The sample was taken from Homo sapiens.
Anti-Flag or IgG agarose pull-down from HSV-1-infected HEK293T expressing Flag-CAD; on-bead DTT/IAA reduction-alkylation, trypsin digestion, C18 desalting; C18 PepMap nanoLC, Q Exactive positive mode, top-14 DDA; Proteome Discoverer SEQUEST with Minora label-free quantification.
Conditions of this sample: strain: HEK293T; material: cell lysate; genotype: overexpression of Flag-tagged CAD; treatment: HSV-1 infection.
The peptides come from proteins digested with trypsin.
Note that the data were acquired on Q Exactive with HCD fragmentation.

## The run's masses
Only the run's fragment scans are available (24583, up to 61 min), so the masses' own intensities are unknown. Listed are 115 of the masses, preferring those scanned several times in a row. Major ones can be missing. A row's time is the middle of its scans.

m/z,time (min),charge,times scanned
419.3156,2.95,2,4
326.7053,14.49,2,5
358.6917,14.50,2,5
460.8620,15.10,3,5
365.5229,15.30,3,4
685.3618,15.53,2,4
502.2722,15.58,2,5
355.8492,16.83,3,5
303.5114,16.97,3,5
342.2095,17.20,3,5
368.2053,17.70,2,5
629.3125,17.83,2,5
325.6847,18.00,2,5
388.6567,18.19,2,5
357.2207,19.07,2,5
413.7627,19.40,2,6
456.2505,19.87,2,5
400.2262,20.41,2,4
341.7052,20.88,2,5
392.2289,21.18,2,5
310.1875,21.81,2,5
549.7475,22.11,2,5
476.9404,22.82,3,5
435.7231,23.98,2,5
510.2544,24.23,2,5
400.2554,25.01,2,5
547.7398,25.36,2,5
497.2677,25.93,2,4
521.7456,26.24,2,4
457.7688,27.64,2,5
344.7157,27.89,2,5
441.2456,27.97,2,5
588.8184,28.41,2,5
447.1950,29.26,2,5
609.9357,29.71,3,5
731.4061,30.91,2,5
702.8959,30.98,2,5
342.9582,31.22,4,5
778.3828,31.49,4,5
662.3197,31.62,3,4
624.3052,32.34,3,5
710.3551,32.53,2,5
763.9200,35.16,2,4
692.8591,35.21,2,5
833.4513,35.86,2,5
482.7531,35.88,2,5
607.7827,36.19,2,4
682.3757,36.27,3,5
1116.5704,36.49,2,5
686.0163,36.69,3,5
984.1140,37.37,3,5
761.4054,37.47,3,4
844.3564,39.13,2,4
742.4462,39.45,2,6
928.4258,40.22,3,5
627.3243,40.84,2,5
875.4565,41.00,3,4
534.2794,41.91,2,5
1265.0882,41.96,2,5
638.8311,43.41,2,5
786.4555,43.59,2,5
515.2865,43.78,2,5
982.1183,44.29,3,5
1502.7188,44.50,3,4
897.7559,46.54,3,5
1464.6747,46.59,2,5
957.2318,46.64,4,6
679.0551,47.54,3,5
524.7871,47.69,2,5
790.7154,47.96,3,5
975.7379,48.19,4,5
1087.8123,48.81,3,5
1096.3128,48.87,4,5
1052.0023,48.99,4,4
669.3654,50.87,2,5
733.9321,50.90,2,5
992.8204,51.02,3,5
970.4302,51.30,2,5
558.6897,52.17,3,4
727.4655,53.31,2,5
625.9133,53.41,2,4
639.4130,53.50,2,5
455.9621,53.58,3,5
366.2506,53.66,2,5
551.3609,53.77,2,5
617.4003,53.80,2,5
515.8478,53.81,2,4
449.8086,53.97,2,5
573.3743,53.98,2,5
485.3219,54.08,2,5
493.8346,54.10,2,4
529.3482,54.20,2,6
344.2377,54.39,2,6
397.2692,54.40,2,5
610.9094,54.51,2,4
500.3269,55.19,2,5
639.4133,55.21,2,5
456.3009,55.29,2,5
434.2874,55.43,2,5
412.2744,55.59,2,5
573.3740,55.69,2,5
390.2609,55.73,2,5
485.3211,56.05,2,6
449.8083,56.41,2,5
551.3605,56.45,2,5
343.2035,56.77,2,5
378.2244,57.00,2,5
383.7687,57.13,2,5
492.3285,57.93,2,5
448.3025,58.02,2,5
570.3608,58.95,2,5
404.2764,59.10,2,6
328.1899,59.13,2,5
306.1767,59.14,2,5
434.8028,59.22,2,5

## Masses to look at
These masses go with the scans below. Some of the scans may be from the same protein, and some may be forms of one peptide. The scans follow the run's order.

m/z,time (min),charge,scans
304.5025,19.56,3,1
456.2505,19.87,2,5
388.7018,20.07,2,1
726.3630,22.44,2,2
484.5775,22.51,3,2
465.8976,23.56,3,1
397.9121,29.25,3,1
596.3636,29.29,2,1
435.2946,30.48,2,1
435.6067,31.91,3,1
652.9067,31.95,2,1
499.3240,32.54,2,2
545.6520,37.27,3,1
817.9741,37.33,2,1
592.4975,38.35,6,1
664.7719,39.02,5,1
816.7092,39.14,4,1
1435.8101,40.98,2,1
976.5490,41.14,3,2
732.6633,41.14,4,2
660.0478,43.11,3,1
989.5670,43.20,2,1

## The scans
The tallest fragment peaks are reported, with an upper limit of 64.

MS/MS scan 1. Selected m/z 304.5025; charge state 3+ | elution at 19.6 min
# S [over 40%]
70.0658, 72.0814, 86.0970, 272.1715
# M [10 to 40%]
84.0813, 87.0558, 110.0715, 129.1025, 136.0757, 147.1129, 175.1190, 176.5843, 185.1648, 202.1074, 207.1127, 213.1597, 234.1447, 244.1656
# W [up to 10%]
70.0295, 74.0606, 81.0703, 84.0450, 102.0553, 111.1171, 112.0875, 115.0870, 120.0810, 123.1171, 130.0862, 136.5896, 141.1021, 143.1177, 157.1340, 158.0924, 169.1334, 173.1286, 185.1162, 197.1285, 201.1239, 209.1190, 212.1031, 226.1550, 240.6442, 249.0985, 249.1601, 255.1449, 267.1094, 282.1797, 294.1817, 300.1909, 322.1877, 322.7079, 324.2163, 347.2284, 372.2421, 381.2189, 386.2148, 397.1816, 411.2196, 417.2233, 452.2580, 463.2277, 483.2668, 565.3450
Peak assignments: [(70.0658, "imm. P"), (72.0814, "imm. V"), (84.0450, "imm. E-18"), (86.0970, "imm. L/I"), (87.0558, "imm. N"), (102.0553, "imm. E"), (112.0875, "imm. R-17"), (136.5896, "y2^2"), (158.0924, "y1-17"), (173.1286, "int(LS-28)"), (175.1190, "y1"), (185.1648, "a2"), (201.1239, "int(LS)"), (212.1031, "int(PN)"), (213.1597, "b2"), (255.1449, "y2-17"), (272.1715, "y2"), (282.1797, "b3-18"), (300.1909, "b3"), (386.2148, "y3"), (411.2196, "b4-18"), (483.2668, "y4")]
Shortlist:
#1 VLSEPNPR: 98%
Protein: Multifunctional protein CAD (CAD, P27708)

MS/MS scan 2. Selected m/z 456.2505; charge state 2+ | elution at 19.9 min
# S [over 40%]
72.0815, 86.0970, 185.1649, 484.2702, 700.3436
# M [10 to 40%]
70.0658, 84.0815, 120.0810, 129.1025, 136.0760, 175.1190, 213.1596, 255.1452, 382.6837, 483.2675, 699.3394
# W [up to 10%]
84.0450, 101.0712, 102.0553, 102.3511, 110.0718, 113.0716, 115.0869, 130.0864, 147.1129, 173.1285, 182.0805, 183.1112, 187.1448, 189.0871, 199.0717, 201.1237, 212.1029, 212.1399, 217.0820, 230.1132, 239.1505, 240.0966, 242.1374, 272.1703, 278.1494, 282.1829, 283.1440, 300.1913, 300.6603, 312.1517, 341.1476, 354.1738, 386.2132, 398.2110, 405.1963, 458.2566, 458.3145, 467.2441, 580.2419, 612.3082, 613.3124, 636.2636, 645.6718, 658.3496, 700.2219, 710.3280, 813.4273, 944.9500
The same neutral mass as scan 1, in a different charge state and at about the same time. Shared peaks include that scan's b2, b3, y1, y2, y3 and y4.
Peak assignments: [(70.0658, "imm. P"), (72.0815, "imm. V"), (84.0450, "imm. E-18"), (86.0970, "imm. L/I"), (102.0553, "imm. E"), (173.1285, "int(LS-28)"), (175.1190, "y1"), (183.1112, "int(LS-18)"), (185.1649, "a2"), (189.0871, "int(SE-28)"), (199.0717, "int(SE-18)"), (201.1237, "int(LS)"), (212.1029, "int(PN)"), (213.1596, "b2"), (217.0820, "int(SE)"), (242.1374, "y4^2"), (255.1452, "y2-17"), (272.1703, "y2"), (282.1829, "b3-18"), (300.1913, "b3"), (341.1476, "int(EPN)"), (386.2132, "y3"), (483.2675, "y4"), (612.3082, "y5"), (699.3394, "y6")]
Shortlist:
#1 VLSEPNPR: 99%
Protein: Multifunctional protein CAD (CAD, P27708)

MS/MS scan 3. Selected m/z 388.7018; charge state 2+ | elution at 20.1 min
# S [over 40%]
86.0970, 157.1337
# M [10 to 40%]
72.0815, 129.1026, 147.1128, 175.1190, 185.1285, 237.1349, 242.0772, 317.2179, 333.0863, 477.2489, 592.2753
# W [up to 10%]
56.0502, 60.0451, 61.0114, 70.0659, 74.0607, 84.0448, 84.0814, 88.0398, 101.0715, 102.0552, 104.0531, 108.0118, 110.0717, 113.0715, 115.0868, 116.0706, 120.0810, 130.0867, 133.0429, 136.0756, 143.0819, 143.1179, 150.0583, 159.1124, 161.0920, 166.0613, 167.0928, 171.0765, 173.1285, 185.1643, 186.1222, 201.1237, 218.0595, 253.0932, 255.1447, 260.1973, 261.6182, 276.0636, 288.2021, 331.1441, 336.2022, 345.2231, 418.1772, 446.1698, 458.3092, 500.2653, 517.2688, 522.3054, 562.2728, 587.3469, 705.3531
Peak assignments: [(84.0814, "imm. K-17"), (86.0970, "imm. L/I"), (88.0398, "imm. D"), (129.1026, "y1-18"), (130.0867, "y1-17"), (133.0429, "imm. C(cam)"), (147.1128, "y1"), (157.1337, "a2"), (185.1285, "b2"), (218.0595, "int(C(cam)G)"), (260.1973, "y2"), (276.0636, "int(DC(cam))"), (317.2179, "y3"), (331.1441, "int(C(cam)GL)"), (333.0863, "int(DC(cam)G)"), (446.1698, "int(LDC(cam)G)"), (477.2489, "y4"), (592.2753, "y5"), (705.3531, "y6")]
Shortlist:
#1 ALDC(cam)GLK: 99%
Protein: Multifunctional protein CAD (CAD, P27708)

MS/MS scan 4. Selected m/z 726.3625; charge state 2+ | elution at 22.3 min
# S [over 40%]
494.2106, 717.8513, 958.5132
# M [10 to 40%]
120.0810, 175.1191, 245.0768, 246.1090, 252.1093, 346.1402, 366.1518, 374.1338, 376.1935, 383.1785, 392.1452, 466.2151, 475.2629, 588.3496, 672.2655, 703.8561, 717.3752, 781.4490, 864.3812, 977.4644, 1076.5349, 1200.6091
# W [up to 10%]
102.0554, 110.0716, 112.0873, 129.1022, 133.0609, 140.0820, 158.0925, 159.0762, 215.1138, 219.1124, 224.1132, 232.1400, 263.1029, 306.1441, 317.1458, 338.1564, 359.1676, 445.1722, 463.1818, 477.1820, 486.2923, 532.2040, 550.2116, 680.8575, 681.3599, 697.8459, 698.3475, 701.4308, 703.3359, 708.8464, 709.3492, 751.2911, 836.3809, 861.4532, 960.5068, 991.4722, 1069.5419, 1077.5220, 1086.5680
Peak assignments: [(110.0716, "imm. H"), (112.0873, "imm. R-17"), (158.0925, "y1-17"), (175.1191, "y1"), (215.1138, "y2-17"), (224.1132, "a2"), (232.1400, "y2"), (252.1093, "b2"), (338.1564, "a3"), (359.1676, "y4-17"), (366.1518, "b3"), (376.1935, "y4"), (466.2151, "a4"), (475.2629, "y5"), (477.1820, "b4-17"), (494.2106, "b4"), (588.3496, "y6"), (701.4308, "y7"), (717.8513, "parent-17^2"), (751.2911, "b6"), (836.3809, "a7"), (861.4532, "y8"), (864.3812, "b7"), (958.5132, "y9"), (977.4644, "b8"), (1069.5419, "y10-17"), (1076.5349, "b9"), (1086.5680, "y10"), (1200.6091, "y11")]
Shortlist:
#1 (cam)-GHNQPC(cam)LLVGSGR: 50%
#2 GH(cam)NQPC(cam)LLVGSGR: 20%
#3 something else: 30%
Protein: Multifunctional protein CAD (CAD, P27708), if the peptide is right

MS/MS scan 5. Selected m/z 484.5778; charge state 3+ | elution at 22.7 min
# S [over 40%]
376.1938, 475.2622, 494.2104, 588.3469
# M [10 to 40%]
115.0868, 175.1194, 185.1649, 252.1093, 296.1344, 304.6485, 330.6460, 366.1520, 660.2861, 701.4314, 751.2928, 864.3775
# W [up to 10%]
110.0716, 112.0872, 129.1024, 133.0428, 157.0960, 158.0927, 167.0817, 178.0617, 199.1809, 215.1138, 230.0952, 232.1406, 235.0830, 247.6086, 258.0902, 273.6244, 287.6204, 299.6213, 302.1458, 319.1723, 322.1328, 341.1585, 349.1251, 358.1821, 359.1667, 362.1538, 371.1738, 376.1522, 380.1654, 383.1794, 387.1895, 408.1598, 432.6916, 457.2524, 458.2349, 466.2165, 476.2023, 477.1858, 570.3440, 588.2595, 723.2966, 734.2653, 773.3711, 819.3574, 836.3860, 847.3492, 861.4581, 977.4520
Peak assignments: [(110.0716, "imm. H"), (112.0872, "imm. R-17"), (129.1024, "int(VG-28)"), (133.0428, "imm. C(cam)"), (157.0960, "int(VG)"), (158.0927, "y1-17"), (175.1194, "y1"), (215.1138, "y2-17"), (230.0952, "int(PC(cam)-28)"), (232.1406, "y2"), (247.6086, "b4^2"), (252.1093, "b2"), (258.0902, "int(PC(cam))"), (287.6204, "b5-17^2"), (296.1344, "b5^2"), (302.1458, "y3-17"), (319.1723, "y3"), (349.1251, "b3-17"), (358.1821, "y4-18"), (359.1667, "y4-17"), (366.1520, "b3"), (371.1738, "int(PC(cam)L)"), (376.1522, "b6^2"), (376.1938, "y4"), (380.1654, "int(HNQ)"), (432.6916, "b7^2"), (457.2524, "y5-18"), (458.2349, "y5-17"), (466.2165, "a4"), (475.2622, "y5"), (476.2023, "b4-18"), (477.1858, "b4-17"), (494.2104, "b4"), (588.3469, "y6"), (701.4314, "y7"), (723.2966, "a6"), (734.2653, "b6-17"), (751.2928, "b6"), (836.3860, "a7"), (847.3492, "b7-17"), (861.4581, "y8"), (864.3775, "b7")]
Shortlist:
#1 (cam)-GHNQPC(cam)LLVGSGR: 70%
#2 GH(cam)NQPC(cam)LLVGSGR: 5%
#3 something else: 25%
Protein: Multifunctional protein CAD (CAD, P27708), if the peptide is right

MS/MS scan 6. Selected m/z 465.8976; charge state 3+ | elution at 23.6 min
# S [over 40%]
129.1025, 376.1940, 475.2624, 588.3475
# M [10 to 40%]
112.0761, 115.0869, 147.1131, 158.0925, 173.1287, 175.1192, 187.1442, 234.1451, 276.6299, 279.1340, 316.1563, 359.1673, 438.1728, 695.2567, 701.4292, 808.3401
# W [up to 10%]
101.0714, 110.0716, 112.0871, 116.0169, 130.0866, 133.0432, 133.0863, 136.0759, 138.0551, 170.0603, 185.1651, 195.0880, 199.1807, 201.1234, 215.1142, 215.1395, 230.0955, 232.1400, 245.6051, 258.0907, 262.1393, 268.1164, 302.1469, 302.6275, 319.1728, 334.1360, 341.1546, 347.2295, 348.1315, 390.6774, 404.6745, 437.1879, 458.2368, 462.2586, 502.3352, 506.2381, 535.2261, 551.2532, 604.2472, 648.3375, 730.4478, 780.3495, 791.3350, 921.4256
Peak assignments: [(101.0714, "imm. Q"), (110.0716, "imm. H"), (112.0871, "imm. R-17"), (133.0432, "imm. C(cam)"), (158.0925, "y1-17"), (175.1192, "y1"), (195.0880, "b2"), (215.1142, "y2-17"), (230.0955, "int(PC(cam)-28)"), (232.1400, "y2"), (258.0907, "int(PC(cam))"), (268.1164, "b5^2"), (302.1469, "y3-17"), (319.1728, "y3"), (348.1315, "b6^2"), (359.1673, "y4-17"), (376.1940, "y4"), (404.6745, "b7^2"), (438.1728, "b4"), (458.2368, "y5-17"), (475.2624, "y5"), (535.2261, "b5"), (588.3475, "y6"), (695.2567, "b6"), (701.4292, "y7"), (780.3495, "a7"), (808.3401, "b7"), (921.4256, "b8")]
Shortlist:
#1 GHN(deam)QPC(cam)LLVGSGR: 98%
Protein: Multifunctional protein CAD (CAD, P27708)

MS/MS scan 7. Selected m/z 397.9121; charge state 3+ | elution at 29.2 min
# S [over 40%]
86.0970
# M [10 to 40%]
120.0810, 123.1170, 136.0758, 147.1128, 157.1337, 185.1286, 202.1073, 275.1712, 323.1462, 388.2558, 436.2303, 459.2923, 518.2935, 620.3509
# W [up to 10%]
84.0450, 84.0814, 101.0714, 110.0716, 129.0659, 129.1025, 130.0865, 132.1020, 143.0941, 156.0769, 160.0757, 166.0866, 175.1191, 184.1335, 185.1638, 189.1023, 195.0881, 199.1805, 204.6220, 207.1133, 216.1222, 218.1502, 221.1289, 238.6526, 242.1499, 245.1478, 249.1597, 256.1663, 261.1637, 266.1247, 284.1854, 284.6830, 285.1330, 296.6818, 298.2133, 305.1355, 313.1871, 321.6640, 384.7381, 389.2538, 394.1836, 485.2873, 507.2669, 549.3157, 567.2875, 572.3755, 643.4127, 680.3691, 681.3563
Peak assignments: [(84.0450, "imm. Q-17"), (84.0814, "imm. K-17"), (86.0970, "imm. L/I"), (101.0714, "imm. Q"), (110.0716, "imm. H"), (129.0659, "int(GA)"), (129.1025, "y1-18"), (130.0865, "y1-17"), (147.1128, "y1"), (157.1337, "int(LA-28)"), (185.1286, "int(LA)"), (195.0881, "b2"), (218.1502, "y2"), (242.1499, "int(QL)"), (256.1663, "int(ALA)"), (266.1247, "int(HQ)"), (275.1712, "y3"), (298.2133, "int(LLA)"), (305.1355, "b3-18"), (313.1871, "int(AIGA)"), (323.1462, "b3"), (388.2558, "y4"), (436.2303, "b4"), (459.2923, "y5"), (549.3157, "b5"), (572.3755, "y6"), (620.3509, "b6"), (643.4127, "y7")]
Shortlist:
#1 GHQLLALAIGAK: 99%
Protein: Multifunctional protein CAD (CAD, P27708)

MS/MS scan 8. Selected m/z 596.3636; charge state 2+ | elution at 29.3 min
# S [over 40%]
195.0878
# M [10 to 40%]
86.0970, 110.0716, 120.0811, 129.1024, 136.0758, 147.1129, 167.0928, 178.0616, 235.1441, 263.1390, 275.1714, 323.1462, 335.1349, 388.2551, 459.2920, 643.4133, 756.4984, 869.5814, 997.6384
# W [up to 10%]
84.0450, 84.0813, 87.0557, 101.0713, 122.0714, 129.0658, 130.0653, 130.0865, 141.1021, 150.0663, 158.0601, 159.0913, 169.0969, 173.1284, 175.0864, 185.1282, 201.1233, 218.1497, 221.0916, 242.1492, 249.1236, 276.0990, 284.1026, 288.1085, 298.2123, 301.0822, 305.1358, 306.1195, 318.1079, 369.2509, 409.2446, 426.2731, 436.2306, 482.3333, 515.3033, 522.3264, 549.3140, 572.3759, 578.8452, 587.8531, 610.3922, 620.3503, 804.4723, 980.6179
The same neutral mass as scan 7, at another charge and at about the same time. Recurring here: scan 7's b6, y1, y2, y3, y4, y5, y6 and y7.
Peak assignments: [(84.0450, "imm. Q-17"), (84.0813, "imm. K-17"), (86.0970, "imm. L/I"), (101.0713, "imm. Q"), (110.0716, "imm. H"), (129.0658, "int(GA)"), (129.1024, "y1-18"), (130.0865, "y1-17"), (147.1129, "y1"), (167.0928, "a2"), (185.1282, "int(LA)"), (195.0878, "b2"), (201.1233, "y2-17"), (218.1497, "y2"), (242.1492, "int(QL)"), (275.1714, "y3"), (298.2123, "int(LLA)"), (305.1358, "b3-18"), (306.1195, "b3-17"), (323.1462, "b3"), (369.2509, "int(LALA)"), (388.2551, "y4"), (426.2731, "int(QLLA)"), (436.2306, "b4"), (459.2920, "y5"), (549.3140, "b5"), (572.3759, "y6"), (587.8531, "parent-17^2"), (620.3503, "b6"), (643.4133, "y7"), (756.4984, "y8"), (804.4723, "b8"), (869.5814, "y9"), (980.6179, "y10-17"), (997.6384, "y10")]
Shortlist:
#1 GHQLLALAIGAK: 99%
Protein: Multifunctional protein CAD (CAD, P27708)

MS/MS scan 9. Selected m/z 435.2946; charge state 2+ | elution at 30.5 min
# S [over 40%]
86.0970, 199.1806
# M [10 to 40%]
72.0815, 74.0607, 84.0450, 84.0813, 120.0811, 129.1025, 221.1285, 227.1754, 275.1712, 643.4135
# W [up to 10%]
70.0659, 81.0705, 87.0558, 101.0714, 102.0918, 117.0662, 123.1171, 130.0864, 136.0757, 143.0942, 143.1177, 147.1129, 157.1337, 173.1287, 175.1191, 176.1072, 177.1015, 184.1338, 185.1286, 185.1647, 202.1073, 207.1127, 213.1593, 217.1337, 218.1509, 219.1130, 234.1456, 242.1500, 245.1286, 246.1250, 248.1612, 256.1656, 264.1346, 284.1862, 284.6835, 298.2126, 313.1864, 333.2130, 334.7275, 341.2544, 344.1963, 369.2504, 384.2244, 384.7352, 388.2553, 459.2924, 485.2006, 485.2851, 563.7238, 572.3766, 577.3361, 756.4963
Against scan 8, the neutral mass is about 322.14 Da lighter. Shared peaks include that scan's y1, y2, y3, y4, y5, y6, y7 and y8. Moved by the same mass: that scan's b5 to 227.1754 (b2 here), b6 to 298.2126 (b3 here).
Peak assignments: [(84.0813, "imm. K-17"), (86.0970, "imm. L/I"), (129.1025, "y1-18"), (130.0864, "y1-17"), (147.1129, "y1"), (157.1337, "int(LA-28)"), (185.1286, "int(LA)"), (199.1806, "a2"), (218.1509, "y2"), (227.1754, "b2"), (242.1500, "int(AIG)"), (256.1656, "int(ALA)"), (275.1712, "y3"), (298.2126, "b3"), (313.1864, "int(AIGA)"), (369.2504, "int(LALA)"), (388.2553, "y4"), (459.2924, "y5"), (572.3766, "y6"), (643.4135, "y7"), (756.4963, "y8")]
Shortlist:
#1 LLALAIGAK: 99%
Protein: Multifunctional protein CAD (CAD, P27708)

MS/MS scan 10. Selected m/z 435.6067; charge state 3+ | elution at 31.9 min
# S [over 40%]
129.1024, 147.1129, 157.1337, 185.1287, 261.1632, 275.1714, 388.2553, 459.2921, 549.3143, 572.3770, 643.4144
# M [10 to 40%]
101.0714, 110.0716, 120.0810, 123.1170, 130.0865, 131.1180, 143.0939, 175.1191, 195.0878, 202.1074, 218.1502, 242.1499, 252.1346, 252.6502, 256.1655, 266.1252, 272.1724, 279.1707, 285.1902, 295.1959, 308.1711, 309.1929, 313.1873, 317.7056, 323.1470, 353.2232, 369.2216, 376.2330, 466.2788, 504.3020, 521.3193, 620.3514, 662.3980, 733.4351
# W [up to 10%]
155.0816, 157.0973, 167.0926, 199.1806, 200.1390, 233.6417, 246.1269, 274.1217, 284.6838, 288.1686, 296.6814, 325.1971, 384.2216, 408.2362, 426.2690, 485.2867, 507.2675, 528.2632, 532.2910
Against scan 7, this peptide measures about 113.08 Da heavier. Recurring here: scan 7's y1, y2, y3, y4, y5, y6 and y7. Moved by the same mass: scan 7's b2 to 308.1711 (b3 here), b4 to 549.3143 (b5 here), b5 to 662.3980 (b6 here), b6 to 733.4351 (b7 here).
Peak assignments: [(101.0714, "imm. Q"), (110.0716, "imm. H"), (129.1024, "y1-18"), (130.0865, "y1-17"), (147.1129, "y1"), (157.1337, "int(LA-28)"), (167.0926, "int(GH-28)"), (185.1287, "int(LA)"), (195.0878, "int(GH)"), (200.1390, "y2-18"), (218.1502, "y2"), (242.1499, "int(QL)"), (256.1655, "int(ALA)"), (266.1252, "int(HQ)"), (275.1714, "y3"), (308.1711, "b3"), (313.1873, "int(AIGA)"), (323.1470, "int(GHQ)"), (388.2553, "y4"), (426.2690, "int(QLLA)"), (459.2921, "y5"), (521.3193, "a5"), (532.2910, "b5-17"), (549.3143, "b5"), (572.3770, "y6"), (643.4144, "y7"), (662.3980, "b6"), (733.4351, "b7")]
Shortlist:
#1 LGHQLLALAIGAK: 99%
Protein: Multifunctional protein CAD (CAD, P27708)

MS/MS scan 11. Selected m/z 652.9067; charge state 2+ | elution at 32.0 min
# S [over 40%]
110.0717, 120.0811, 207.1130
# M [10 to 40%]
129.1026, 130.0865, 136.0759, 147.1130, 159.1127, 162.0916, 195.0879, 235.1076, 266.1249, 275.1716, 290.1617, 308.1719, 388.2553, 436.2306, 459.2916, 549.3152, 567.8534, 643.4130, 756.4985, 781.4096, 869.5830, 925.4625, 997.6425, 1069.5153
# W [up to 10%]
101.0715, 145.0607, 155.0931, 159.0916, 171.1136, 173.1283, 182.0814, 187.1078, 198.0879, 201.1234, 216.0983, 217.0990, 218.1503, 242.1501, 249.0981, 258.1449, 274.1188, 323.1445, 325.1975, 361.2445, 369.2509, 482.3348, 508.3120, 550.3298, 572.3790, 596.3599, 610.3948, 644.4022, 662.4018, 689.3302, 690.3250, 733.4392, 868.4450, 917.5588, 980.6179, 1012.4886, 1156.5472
The same neutral mass as scan 10, in a different charge state and at about the same time. Recurring here: that scan's b7, y1, y2, y3, y4, y5, y6 and y7.
Peak assignments: [(101.0715, "imm. Q"), (110.0717, "imm. H"), (129.1026, "y1-18"), (130.0865, "y1-17"), (147.1130, "y1"), (171.1136, "b2"), (195.0879, "int(GH)"), (201.1234, "y2-17"), (218.1503, "y2"), (242.1501, "int(QL)"), (258.1449, "y3-17"), (266.1249, "int(HQ)"), (275.1716, "y3"), (290.1617, "b3-18"), (308.1719, "b3"), (323.1445, "int(GHQ)"), (369.2509, "int(LALA)"), (388.2553, "y4"), (436.2306, "b4"), (459.2916, "y5"), (549.3152, "b5"), (567.8534, "y11^2"), (572.3790, "y6"), (596.3599, "y12^2"), (643.4130, "y7"), (662.4018, "b6"), (733.4392, "b7"), (756.4985, "y8"), (869.5830, "y9"), (917.5588, "b9"), (980.6179, "y10-17"), (997.6425, "y10")]
Shortlist:
#1 LGHQLLALAIGAK: 99%
Protein: Multifunctional protein CAD (CAD, P27708)

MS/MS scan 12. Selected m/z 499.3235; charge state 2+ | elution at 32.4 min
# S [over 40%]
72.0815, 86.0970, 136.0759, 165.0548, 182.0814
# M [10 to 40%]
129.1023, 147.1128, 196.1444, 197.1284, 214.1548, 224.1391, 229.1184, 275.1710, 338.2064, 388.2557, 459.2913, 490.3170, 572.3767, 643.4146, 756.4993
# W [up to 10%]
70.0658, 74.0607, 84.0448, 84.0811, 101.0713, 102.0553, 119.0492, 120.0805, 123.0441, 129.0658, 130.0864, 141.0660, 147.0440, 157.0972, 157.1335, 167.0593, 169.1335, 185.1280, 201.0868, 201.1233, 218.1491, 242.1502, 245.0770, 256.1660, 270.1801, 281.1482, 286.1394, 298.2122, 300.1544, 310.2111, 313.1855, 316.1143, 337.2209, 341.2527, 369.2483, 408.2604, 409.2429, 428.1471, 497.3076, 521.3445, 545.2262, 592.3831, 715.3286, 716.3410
Against scan 9, this peptide measures about 128.06 Da heavier. Shared peaks include that scan's y1, y2, y3, y4, y5, y6, y7 and y8.
Peak assignments: [(84.0448, "imm. Q-17"), (84.0811, "imm. K-17"), (86.0970, "imm. L/I"), (101.0713, "a1"), (129.1023, "y1-18"), (130.0864, "y1-17"), (147.1128, "y1"), (201.1233, "y2-17"), (214.1548, "a2"), (218.1491, "y2"), (224.1391, "b2-18"), (242.1502, "b2"), (256.1660, "int(ALA)"), (275.1710, "y3"), (298.2122, "int(LLA)"), (313.1855, "int(AIGA)"), (337.2209, "b3-18"), (338.2064, "b3-17"), (369.2483, "int(LALA)"), (388.2557, "y4"), (408.2604, "b4-18"), (409.2429, "b4-17"), (459.2913, "y5"), (490.3170, "parent-18^2"), (521.3445, "b5-18"), (572.3767, "y6"), (592.3831, "b6-18"), (643.4146, "y7"), (756.4993, "y8")]
Shortlist:
#1 QLLALAIGAK: 99%
Protein: Multifunctional protein CAD (CAD, P27708)

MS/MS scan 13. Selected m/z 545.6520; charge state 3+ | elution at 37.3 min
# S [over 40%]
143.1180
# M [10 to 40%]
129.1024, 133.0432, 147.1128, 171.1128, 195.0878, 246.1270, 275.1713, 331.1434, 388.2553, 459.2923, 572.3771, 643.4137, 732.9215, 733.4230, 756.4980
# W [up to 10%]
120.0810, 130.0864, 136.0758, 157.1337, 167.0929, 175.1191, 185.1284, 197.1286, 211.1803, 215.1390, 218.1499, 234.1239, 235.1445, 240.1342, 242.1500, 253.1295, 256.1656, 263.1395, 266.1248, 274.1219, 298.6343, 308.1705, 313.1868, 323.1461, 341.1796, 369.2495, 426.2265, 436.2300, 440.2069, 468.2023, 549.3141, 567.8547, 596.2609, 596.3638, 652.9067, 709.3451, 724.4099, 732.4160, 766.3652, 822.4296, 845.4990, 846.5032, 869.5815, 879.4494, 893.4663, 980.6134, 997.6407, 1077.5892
Compared with scan 11, this peptide measures about 330.14 Da heavier. Shared peaks include scan 11's y5, y6, y7, y8, y9, y10, y11^2 and y12^2. Moved by the same mass: that scan's b4 to 766.3652 (b7 here), b5 to 879.4494 (b8 here).
Peak assignments: [(129.1024, "y1-18"), (130.0864, "y1-17"), (133.0432, "imm. C(cam)"), (143.1180, "a2"), (147.1128, "y1"), (157.1337, "int(LA-28)"), (167.0929, "int(GH-28)"), (171.1128, "b2"), (185.1284, "int(LA)"), (195.0878, "int(GH)"), (218.1499, "y2"), (242.1500, "int(QL)"), (246.1270, "int(IC(cam)-28)"), (256.1656, "int(ALA)"), (266.1248, "int(HQ)"), (274.1219, "int(IC(cam))"), (275.1713, "y3"), (308.1705, "int(LGH)"), (313.1868, "int(AIGA)"), (323.1461, "int(GHQ)"), (331.1434, "b3"), (369.2495, "int(LALA)"), (388.2553, "y4"), (436.2300, "int(LGHQ)"), (459.2923, "y5"), (468.2023, "int(C(cam)LGH)"), (567.8547, "y11^2"), (572.3771, "y6"), (596.3638, "y12^2"), (643.4137, "y7"), (652.9067, "y13^2"), (724.4099, "y14-17^2"), (732.9215, "y14^2"), (733.4230, "y14^2 isotope"), (756.4980, "y8"), (766.3652, "b7"), (869.5815, "y9"), (879.4494, "b8"), (980.6134, "y10-17"), (997.6407, "y10")]
Shortlist:
#1 GIC(cam)LGHQLLALAIGAK: 99%
Protein: Multifunctional protein CAD (CAD, P27708)

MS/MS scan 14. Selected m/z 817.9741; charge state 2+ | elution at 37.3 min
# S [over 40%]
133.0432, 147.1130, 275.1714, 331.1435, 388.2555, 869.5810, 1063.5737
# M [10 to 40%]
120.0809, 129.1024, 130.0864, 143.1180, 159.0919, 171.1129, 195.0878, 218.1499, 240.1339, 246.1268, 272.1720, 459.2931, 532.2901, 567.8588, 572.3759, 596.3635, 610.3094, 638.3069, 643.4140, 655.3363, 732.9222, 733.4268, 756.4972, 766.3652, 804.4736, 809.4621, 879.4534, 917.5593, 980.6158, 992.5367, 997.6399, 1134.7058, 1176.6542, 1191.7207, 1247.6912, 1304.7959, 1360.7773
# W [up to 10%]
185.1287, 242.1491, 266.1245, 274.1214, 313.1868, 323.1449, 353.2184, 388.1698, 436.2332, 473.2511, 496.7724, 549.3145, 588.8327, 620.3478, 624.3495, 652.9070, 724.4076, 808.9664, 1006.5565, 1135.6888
The same neutral mass as scan 13, at another charge and at about the same time. The peaks in common include that scan's y7, y8, y9, y10, y11^2, y12^2, y13^2 and y14^2.
Peak assignments: [(129.1024, "y1-18"), (130.0864, "y1-17"), (133.0432, "imm. C(cam)"), (143.1180, "a2"), (147.1130, "y1"), (171.1129, "b2"), (185.1287, "int(LA)"), (195.0878, "int(GH)"), (218.1499, "y2"), (242.1491, "int(QL)"), (246.1268, "int(IC(cam)-28)"), (266.1245, "int(HQ)"), (274.1214, "int(IC(cam))"), (275.1714, "y3"), (313.1868, "int(AIGA)"), (323.1449, "int(GHQ)"), (331.1435, "b3"), (388.2555, "y4"), (436.2332, "int(LGHQ)"), (459.2931, "y5"), (496.7724, "b9^2"), (532.2901, "b10^2"), (567.8588, "y11^2"), (572.3759, "y6"), (588.8327, "b11^2"), (596.3635, "y12^2"), (610.3094, "a6"), (624.3495, "b12^2"), (638.3069, "b6"), (643.4140, "y7"), (652.9070, "y13^2"), (724.4076, "y14-17^2"), (732.9222, "y14^2"), (733.4268, "y14^2 isotope"), (756.4972, "y8"), (766.3652, "b7"), (808.9664, "parent-18^2"), (809.4621, "parent-17^2"), (869.5810, "y9"), (879.4534, "b8"), (980.6158, "y10-17"), (992.5367, "b9"), (997.6399, "y10"), (1063.5737, "b10"), (1134.7058, "y11"), (1176.6542, "b11"), (1191.7207, "y12"), (1247.6912, "b12"), (1304.7959, "y13"), (1360.7773, "b13")]
Shortlist:
#1 GIC(cam)LGHQLLALAIGAK: 99%
Protein: Multifunctional protein CAD (CAD, P27708)

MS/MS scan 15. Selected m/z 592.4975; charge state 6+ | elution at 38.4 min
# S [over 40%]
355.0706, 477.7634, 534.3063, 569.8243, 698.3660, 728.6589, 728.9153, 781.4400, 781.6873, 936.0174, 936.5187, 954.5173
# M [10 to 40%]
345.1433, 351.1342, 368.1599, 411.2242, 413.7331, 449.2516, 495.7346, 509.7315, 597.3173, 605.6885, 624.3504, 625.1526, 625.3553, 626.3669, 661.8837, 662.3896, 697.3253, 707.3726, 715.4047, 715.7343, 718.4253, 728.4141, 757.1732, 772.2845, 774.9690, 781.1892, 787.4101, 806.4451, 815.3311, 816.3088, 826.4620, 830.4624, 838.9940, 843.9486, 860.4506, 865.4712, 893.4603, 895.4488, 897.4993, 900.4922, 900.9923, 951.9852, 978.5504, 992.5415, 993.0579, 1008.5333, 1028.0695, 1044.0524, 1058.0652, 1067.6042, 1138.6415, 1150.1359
Peak assignments: [(411.2242, "b4-18"), (413.7331, "y6^2"), (449.2516, "y7^2"), (477.7634, "y8^2"), (534.3063, "y9^2"), (569.8243, "y10^2"), (597.3173, "y4"), (626.3669, "y11^2"), (661.8837, "y12^2"), (662.3896, "y12^2 isotope"), (698.3660, "y5"), (715.4047, "y19^3"), (715.7343, "y19^3 isotope"), (718.4253, "y13^2"), (774.9690, "y14^2"), (826.4620, "y6"), (838.9940, "y15^2"), (860.4506, "b16-17^2"), (897.4993, "y7"), (936.5187, "y8-18"), (954.5173, "y8"), (1058.0652, "b19^2"), (1067.6042, "y9"), (1138.6415, "y10"), (1150.1359, "b21^2")]
Shortlist:
#1 VLSEPNPRPVFGIC(cam)LGHQLLALAIGAKTYKMR: 90%
Protein: Multifunctional protein CAD (CAD, P27708)

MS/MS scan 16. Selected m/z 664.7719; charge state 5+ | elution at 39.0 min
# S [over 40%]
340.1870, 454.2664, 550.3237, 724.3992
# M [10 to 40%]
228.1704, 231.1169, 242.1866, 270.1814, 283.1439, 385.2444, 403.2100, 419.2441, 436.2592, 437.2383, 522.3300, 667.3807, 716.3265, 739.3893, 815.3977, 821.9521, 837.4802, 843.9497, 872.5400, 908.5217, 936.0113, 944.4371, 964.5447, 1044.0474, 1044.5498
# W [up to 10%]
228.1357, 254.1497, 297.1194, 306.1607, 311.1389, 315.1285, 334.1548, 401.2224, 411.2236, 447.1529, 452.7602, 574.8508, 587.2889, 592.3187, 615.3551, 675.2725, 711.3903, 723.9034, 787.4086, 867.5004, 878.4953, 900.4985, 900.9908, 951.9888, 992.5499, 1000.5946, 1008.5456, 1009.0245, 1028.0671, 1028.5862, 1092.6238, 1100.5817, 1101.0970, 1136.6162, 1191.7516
Peak assignments: [(411.2236, "y3"), (419.2441, "y7^2"), (667.3807, "y5"), (724.3992, "y6"), (837.4802, "y7"), (908.5217, "y8"), (964.5447, "y26^3"), (1092.6238, "y10")]
Shortlist:
#1 VLSEPNPRPVFGIC(cam)LGHQLLALAIGAK(cam)TYK: 35%
#2 something else: 65%
Protein: Multifunctional protein CAD (CAD, P27708), if the peptide is right

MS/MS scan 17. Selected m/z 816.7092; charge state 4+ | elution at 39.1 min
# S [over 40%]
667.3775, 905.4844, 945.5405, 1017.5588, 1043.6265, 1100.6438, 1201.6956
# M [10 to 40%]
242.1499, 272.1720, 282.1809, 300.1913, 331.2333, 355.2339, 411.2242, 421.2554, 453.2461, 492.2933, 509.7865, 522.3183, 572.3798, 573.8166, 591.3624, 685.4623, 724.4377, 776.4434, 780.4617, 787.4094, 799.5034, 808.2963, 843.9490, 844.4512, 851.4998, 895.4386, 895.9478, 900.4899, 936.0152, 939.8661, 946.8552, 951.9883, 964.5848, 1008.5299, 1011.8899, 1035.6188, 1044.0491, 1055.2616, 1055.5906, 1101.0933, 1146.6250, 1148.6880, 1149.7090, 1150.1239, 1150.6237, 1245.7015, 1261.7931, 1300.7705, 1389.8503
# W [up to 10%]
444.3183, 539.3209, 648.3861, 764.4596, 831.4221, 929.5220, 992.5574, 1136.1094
Peak assignments: [(242.1499, "int(AIG)"), (282.1809, "b3-18"), (300.1913, "b3"), (355.2339, "int(QLL)"), (411.2242, "y3"), (492.2933, "int(HQLL)"), (539.3209, "y4"), (667.3775, "y6"), (780.4617, "y7"), (851.4998, "y8"), (945.5405, "y26^3"), (964.5848, "y9"), (1017.5588, "y28^3"), (1035.6188, "y10"), (1055.2616, "y29^3"), (1055.5906, "y29^3 isotope"), (1150.1239, "b21^2"), (1150.6237, "b21^2 isotope"), (1261.7931, "y12"), (1389.8503, "y13")]
Shortlist:
#1 VLSEPNPRPVFGIC(cam)LGHQLLALAIGAKTYK isolated at M+1: 85%
#2 something else: 15%
Protein: Multifunctional protein CAD (CAD, P27708)

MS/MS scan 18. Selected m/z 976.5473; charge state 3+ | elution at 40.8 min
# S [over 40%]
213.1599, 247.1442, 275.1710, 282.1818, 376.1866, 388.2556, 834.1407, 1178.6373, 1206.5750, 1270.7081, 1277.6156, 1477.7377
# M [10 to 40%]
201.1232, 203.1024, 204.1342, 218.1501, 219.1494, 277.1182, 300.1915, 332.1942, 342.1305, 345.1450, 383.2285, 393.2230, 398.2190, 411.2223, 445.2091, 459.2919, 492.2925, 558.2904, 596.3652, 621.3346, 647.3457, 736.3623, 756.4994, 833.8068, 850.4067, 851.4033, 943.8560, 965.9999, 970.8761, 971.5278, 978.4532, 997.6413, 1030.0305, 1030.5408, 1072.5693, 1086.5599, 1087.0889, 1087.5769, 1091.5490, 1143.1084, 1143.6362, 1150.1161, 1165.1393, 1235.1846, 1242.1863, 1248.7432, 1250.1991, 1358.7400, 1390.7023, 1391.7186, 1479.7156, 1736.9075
Compared with scan 13, the neutral mass is about 1292.69 Da heavier. Shared peaks include scan 13's y2, y3, y4, y5, y8 and y10.
Peak assignments: [(201.1232, "y2-17"), (213.1599, "b2"), (218.1501, "y2"), (275.1710, "y3"), (282.1818, "b3-18"), (300.1915, "b3"), (388.2556, "y4"), (411.2223, "b4-18"), (459.2919, "y5"), (596.3652, "y11^2"), (647.3457, "b12^2"), (756.4994, "y8"), (965.9999, "b17^2"), (970.8761, "parent-17^3"), (997.6413, "y10"), (1030.0305, "b18^2"), (1030.5408, "b18^2 isotope"), (1072.5693, "b10-17"), (1086.5599, "b19^2"), (1143.1084, "b20^2"), (1178.6373, "b21^2"), (1235.1846, "b22^2"), (1248.7432, "y12"), (1250.1991, "y23^2"), (1270.7081, "b23^2"), (1736.9075, "b16")]
Shortlist:
#1 VLSEPNPRPVFGIC(cam)LGH(cam)QLLALAIGAK: 90%
Protein: Multifunctional protein CAD (CAD, P27708)

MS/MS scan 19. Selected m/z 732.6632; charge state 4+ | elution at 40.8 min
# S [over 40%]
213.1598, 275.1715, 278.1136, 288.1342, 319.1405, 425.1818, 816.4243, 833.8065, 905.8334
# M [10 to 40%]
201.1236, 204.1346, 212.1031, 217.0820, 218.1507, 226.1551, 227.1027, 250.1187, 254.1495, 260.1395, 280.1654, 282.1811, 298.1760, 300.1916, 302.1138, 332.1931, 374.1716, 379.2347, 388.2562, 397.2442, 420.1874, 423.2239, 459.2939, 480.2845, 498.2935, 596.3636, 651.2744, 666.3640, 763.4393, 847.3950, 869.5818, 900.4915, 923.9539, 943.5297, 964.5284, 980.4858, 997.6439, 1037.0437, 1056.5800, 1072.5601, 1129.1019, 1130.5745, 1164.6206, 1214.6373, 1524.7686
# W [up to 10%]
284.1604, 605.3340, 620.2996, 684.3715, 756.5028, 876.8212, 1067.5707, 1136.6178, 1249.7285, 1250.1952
Same neutral mass as scan 18, in a different charge state and at about the same time. Recurring here: scan 18's y2, y3, y4, y5, y8, y10, y11^2 and y23^2.
Peak assignments: [(201.1236, "y2-17"), (213.1598, "b2"), (218.1507, "y2"), (275.1715, "y3"), (282.1811, "b3-18"), (300.1916, "b3"), (388.2562, "y4"), (459.2939, "y5"), (596.3636, "y11^2"), (756.5028, "y8"), (763.4393, "y21^3"), (833.8065, "y23^3"), (869.5818, "y9"), (876.8212, "y24^3"), (905.8334, "y25^3"), (943.5297, "y26^3"), (997.6439, "y10"), (1250.1952, "y23^2")]
Shortlist:
#1 VLSEPNPRPVFGIC(cam)LGH(cam)QLLALAIGAK: 55%
#2 VLSE(cam)PNPRPVFGIC(cam)LGHQLLALAIGAK: 10%
#3 something else: 35%
Protein: Multifunctional protein CAD (CAD, P27708), if the peptide is right

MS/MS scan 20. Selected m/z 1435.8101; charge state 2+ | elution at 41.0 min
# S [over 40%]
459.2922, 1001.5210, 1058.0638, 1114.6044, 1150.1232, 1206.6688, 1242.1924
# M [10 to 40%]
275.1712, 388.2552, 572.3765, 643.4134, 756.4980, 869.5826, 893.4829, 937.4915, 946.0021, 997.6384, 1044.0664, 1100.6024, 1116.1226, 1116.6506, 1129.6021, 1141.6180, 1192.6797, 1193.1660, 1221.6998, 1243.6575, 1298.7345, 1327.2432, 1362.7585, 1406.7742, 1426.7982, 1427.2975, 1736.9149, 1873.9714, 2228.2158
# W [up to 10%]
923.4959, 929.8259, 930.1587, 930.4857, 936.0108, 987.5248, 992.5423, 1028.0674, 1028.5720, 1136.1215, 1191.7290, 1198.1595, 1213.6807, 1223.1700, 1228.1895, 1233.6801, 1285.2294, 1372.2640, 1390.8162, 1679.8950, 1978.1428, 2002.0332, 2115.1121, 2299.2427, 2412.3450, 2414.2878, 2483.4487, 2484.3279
Relative to scan 18, the neutral mass is about 57.01 Da lighter. The peaks in common include scan 18's b16, y3, y4, y5, y8 and y10. Shifted by that mass, divided by the ion's charge: scan 18's b17^2 to 937.4915, b18^2 to 1001.5210, b19^2 to 1058.0638, b20^2 to 1114.6044, b21^2 to 1150.1232.
Peak assignments: [(275.1712, "y3"), (388.2552, "y4"), (459.2922, "y5"), (572.3765, "y6"), (643.4134, "y7"), (756.4980, "y8"), (869.5826, "y9"), (893.4829, "b8"), (937.4915, "b17^2"), (997.6384, "y10"), (1001.5210, "b18^2"), (1058.0638, "b19^2"), (1114.6044, "b20^2"), (1141.6180, "b21-17^2"), (1150.1232, "b21^2"), (1191.7290, "y12"), (1198.1595, "b22-17^2"), (1206.6688, "b22^2"), (1221.6998, "y23^2"), (1233.6801, "b23-17^2"), (1242.1924, "b23^2"), (1298.7345, "b24^2"), (1327.2432, "b25^2"), (1362.7585, "b26^2"), (1406.7742, "b13"), (1426.7982, "parent-18^2"), (1427.2975, "parent-17^2"), (1679.8950, "b15"), (1736.9149, "b16"), (1873.9714, "b17"), (1978.1428, "y19"), (2002.0332, "b18"), (2115.1121, "b19"), (2228.2158, "b20"), (2299.2427, "b21"), (2412.3450, "b22")]
Shortlist:
#1 VLSEPNPRPVFGIC(cam)LGHQLLALAIGAK: 99%
Protein: Multifunctional protein CAD (CAD, P27708)

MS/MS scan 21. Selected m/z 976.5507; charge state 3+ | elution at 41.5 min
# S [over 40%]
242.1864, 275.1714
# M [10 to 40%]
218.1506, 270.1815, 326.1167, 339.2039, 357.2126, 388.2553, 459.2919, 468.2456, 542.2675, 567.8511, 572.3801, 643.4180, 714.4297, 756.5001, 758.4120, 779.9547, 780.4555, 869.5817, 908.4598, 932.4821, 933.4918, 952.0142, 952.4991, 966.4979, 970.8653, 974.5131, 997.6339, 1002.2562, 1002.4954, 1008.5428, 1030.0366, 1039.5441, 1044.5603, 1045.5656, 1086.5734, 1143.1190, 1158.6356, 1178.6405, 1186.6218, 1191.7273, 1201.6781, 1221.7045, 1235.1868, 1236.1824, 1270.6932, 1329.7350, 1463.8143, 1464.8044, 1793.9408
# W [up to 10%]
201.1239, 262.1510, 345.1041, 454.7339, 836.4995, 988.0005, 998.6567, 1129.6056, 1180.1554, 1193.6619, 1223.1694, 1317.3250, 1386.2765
Same precursor as scan 18. A modification may sit on another residue here, which would move the fragments between the two sites. The peaks in common include scan 18's b22^2, b23^2, y2, y3, y4, y5, y8 and y10.
Peak assignments: [(201.1239, "y2-17"), (218.1506, "y2"), (242.1864, "a2"), (270.1815, "b2"), (275.1714, "y3"), (339.2039, "b3-18"), (357.2126, "b3"), (388.2553, "y4"), (459.2919, "y5"), (468.2456, "b4-18"), (567.8511, "y11^2"), (572.3801, "y6"), (643.4180, "y7"), (756.5001, "y8"), (869.5817, "y9"), (932.4821, "b8-18"), (933.4918, "b8-17"), (970.8653, "parent-17^3"), (997.6339, "y10"), (1030.0366, "b18^2"), (1086.5734, "b19^2"), (1129.6056, "b10-17"), (1143.1190, "b20^2"), (1178.6405, "b21^2"), (1191.7273, "y12"), (1221.7045, "y23^2"), (1235.1868, "b22^2"), (1270.6932, "b23^2"), (1329.7350, "y25^2"), (1386.2765, "y26^2"), (1463.8143, "b13"), (1793.9408, "b16")]
Shortlist:
#1 (cam)-VLSEPNPRPVFGIC(cam)LGHQLLALAIGAK: 85%
#2 something else: 15%
Protein: Multifunctional protein CAD (CAD, P27708)

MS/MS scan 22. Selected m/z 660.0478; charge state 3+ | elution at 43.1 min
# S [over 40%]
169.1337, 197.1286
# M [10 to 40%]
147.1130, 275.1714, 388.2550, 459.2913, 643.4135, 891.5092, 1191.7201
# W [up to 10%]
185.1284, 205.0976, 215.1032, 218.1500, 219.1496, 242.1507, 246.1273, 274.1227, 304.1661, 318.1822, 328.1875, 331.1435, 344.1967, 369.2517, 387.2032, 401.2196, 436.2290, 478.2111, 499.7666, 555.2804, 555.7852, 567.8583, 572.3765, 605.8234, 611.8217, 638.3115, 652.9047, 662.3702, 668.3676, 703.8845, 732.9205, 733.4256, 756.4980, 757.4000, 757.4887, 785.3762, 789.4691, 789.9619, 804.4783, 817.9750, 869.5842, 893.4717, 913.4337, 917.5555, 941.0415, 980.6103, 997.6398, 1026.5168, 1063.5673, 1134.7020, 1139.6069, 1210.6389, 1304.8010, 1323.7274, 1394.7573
Relative to scan 13, the neutral mass is about 343.19 Da heavier. Shared peaks include that scan's y6, y7, y8, y9, y10, y11^2, y13^2 and y14^2.
Peak assignments: [(147.1130, "y1"), (169.1337, "a2"), (185.1284, "int(LA)"), (197.1286, "b2"), (205.0976, "int(FG)"), (218.1500, "y2"), (242.1507, "int(QL)"), (246.1273, "int(IC(cam)-28)"), (274.1227, "int(IC(cam))"), (275.1714, "y3"), (304.1661, "int(VFG)"), (318.1822, "int(FGI)"), (331.1435, "int(GIC(cam))"), (344.1967, "b3"), (369.2517, "int(LALA)"), (387.2032, "int(IC(cam)L)"), (388.2550, "y4"), (401.2196, "b4"), (436.2290, "int(LGHQ)"), (459.2913, "y5"), (478.2111, "int(FGIC(cam))"), (555.2804, "b10^2"), (555.7852, "b10^2 isotope"), (567.8583, "y11^2"), (572.3765, "y6"), (611.8217, "b11^2"), (643.4135, "y7"), (652.9047, "y13^2"), (668.3676, "b12^2"), (703.8845, "b13^2"), (732.9205, "y14^2"), (733.4256, "y14^2 isotope"), (756.4980, "y8"), (789.4691, "y15^2"), (817.9750, "y16^2"), (869.5842, "y9"), (891.5092, "y17^2"), (941.0415, "y18^2"), (980.6103, "y10-17"), (997.6398, "y10"), (1134.7020, "y11"), (1191.7201, "y12"), (1304.8010, "y13")]
Shortlist:
#1 PVFGIC(cam)LGHQLLALAIGAK: 99%
Protein: Multifunctional protein CAD (CAD, P27708)

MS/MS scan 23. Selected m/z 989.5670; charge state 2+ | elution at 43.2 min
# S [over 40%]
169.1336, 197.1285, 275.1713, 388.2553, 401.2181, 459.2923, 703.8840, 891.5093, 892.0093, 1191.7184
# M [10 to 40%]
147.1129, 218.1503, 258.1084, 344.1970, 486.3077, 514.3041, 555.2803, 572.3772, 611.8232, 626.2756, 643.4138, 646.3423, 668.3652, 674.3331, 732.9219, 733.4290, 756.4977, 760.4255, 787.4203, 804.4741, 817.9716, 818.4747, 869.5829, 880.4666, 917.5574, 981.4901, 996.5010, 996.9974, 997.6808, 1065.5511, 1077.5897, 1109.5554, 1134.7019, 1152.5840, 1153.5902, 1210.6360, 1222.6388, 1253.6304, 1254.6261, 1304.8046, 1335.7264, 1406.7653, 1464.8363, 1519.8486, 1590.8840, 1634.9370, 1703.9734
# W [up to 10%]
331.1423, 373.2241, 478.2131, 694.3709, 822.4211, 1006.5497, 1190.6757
Same neutral mass as scan 22, at another charge and at about the same time. Recurring here: scan 22's y8, y9, y11, y12, y13, y14^2, y16^2 and y17^2.
Peak assignments: [(147.1129, "y1"), (169.1336, "a2"), (197.1285, "b2"), (218.1503, "y2"), (275.1713, "y3"), (331.1423, "int(GIC(cam))"), (344.1970, "b3"), (373.2241, "a4"), (388.2553, "y4"), (401.2181, "b4"), (459.2923, "y5"), (478.2131, "int(FGIC(cam))"), (486.3077, "a5"), (514.3041, "b5"), (555.2803, "b10^2"), (572.3772, "y6"), (611.8232, "b11^2"), (643.4138, "y7"), (646.3423, "a6"), (668.3652, "b12^2"), (674.3331, "b6"), (703.8840, "b13^2"), (732.9219, "y14^2"), (733.4290, "y14^2 isotope"), (756.4977, "y8"), (760.4255, "b14^2"), (787.4203, "b7"), (817.9716, "y16^2"), (818.4747, "y16^2 isotope"), (869.5829, "y9"), (891.5093, "y17^2"), (892.0093, "y17^2 isotope"), (981.4901, "b9"), (1109.5554, "b10"), (1134.7019, "y11"), (1191.7184, "y12"), (1222.6388, "b11"), (1304.8046, "y13"), (1335.7264, "b12"), (1406.7653, "b13"), (1464.8363, "y14"), (1519.8486, "b14"), (1590.8840, "b15"), (1634.9370, "y16"), (1703.9734, "b16")]
Shortlist:
#1 PVFGIC(cam)LGHQLLALAIGAK: 99%
Protein: Multifunctional protein CAD (CAD, P27708)

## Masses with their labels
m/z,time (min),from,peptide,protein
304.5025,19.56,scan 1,VLSEPNPR,CAD
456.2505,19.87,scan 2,VLSEPNPR,CAD
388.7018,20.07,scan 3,ALDC(cam)GLK,CAD
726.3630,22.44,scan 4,(cam)-GHNQPC(cam)LLVGSGR (uncertain),"CAD, if the peptide is right"
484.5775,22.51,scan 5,(cam)-GHNQPC(cam)LLVGSGR (uncertain),"CAD, if the peptide is right"
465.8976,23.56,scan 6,GHN(deam)QPC(cam)LLVGSGR,CAD
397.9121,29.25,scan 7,GHQLLALAIGAK,CAD
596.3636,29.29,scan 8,GHQLLALAIGAK,CAD
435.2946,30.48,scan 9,LLALAIGAK,CAD
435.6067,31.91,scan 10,LGHQLLALAIGAK,CAD
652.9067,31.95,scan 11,LGHQLLALAIGAK,CAD
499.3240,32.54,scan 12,QLLALAIGAK,CAD
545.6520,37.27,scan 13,GIC(cam)LGHQLLALAIGAK,CAD
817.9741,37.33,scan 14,GIC(cam)LGHQLLALAIGAK,CAD
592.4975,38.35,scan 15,VLSEPNPRPVFGIC(cam)LGHQLLALAIGAKTYKMR,CAD
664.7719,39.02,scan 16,VLSEPNPRPVFGIC(cam)LGHQLLALAIGAK(cam)TYK (only a guess),"CAD, if the peptide is right"
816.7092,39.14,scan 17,VLSEPNPRPVFGIC(cam)LGHQLLALAIGAKTYK isolated at M+1,CAD
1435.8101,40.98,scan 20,VLSEPNPRPVFGIC(cam)LGHQLLALAIGAK,CAD
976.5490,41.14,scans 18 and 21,VLSEPNPRPVFGIC(cam)LGH(cam)QLLALAIGAK,CAD
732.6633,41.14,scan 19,VLSEPNPRPVFGIC(cam)LGH(cam)QLLALAIGAK (uncertain),"CAD, if the peptide is right"
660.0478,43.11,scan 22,PVFGIC(cam)LGHQLLALAIGAK,CAD
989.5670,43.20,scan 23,PVFGIC(cam)LGHQLLALAIGAK,CAD

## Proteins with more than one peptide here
- Scans 1, 2, 3, 6, 7, 8, 9, 10, 11, 12, 13, 14, 15, 17, 18, 20, 21, 22 and 23: 12 peptides of Multifunctional protein CAD (CAD, P27708). These scans cover residues 180-186, 239-270 and 275-287 of its 2225 residues. Scans 4, 5, 16 and 19 may belong here too.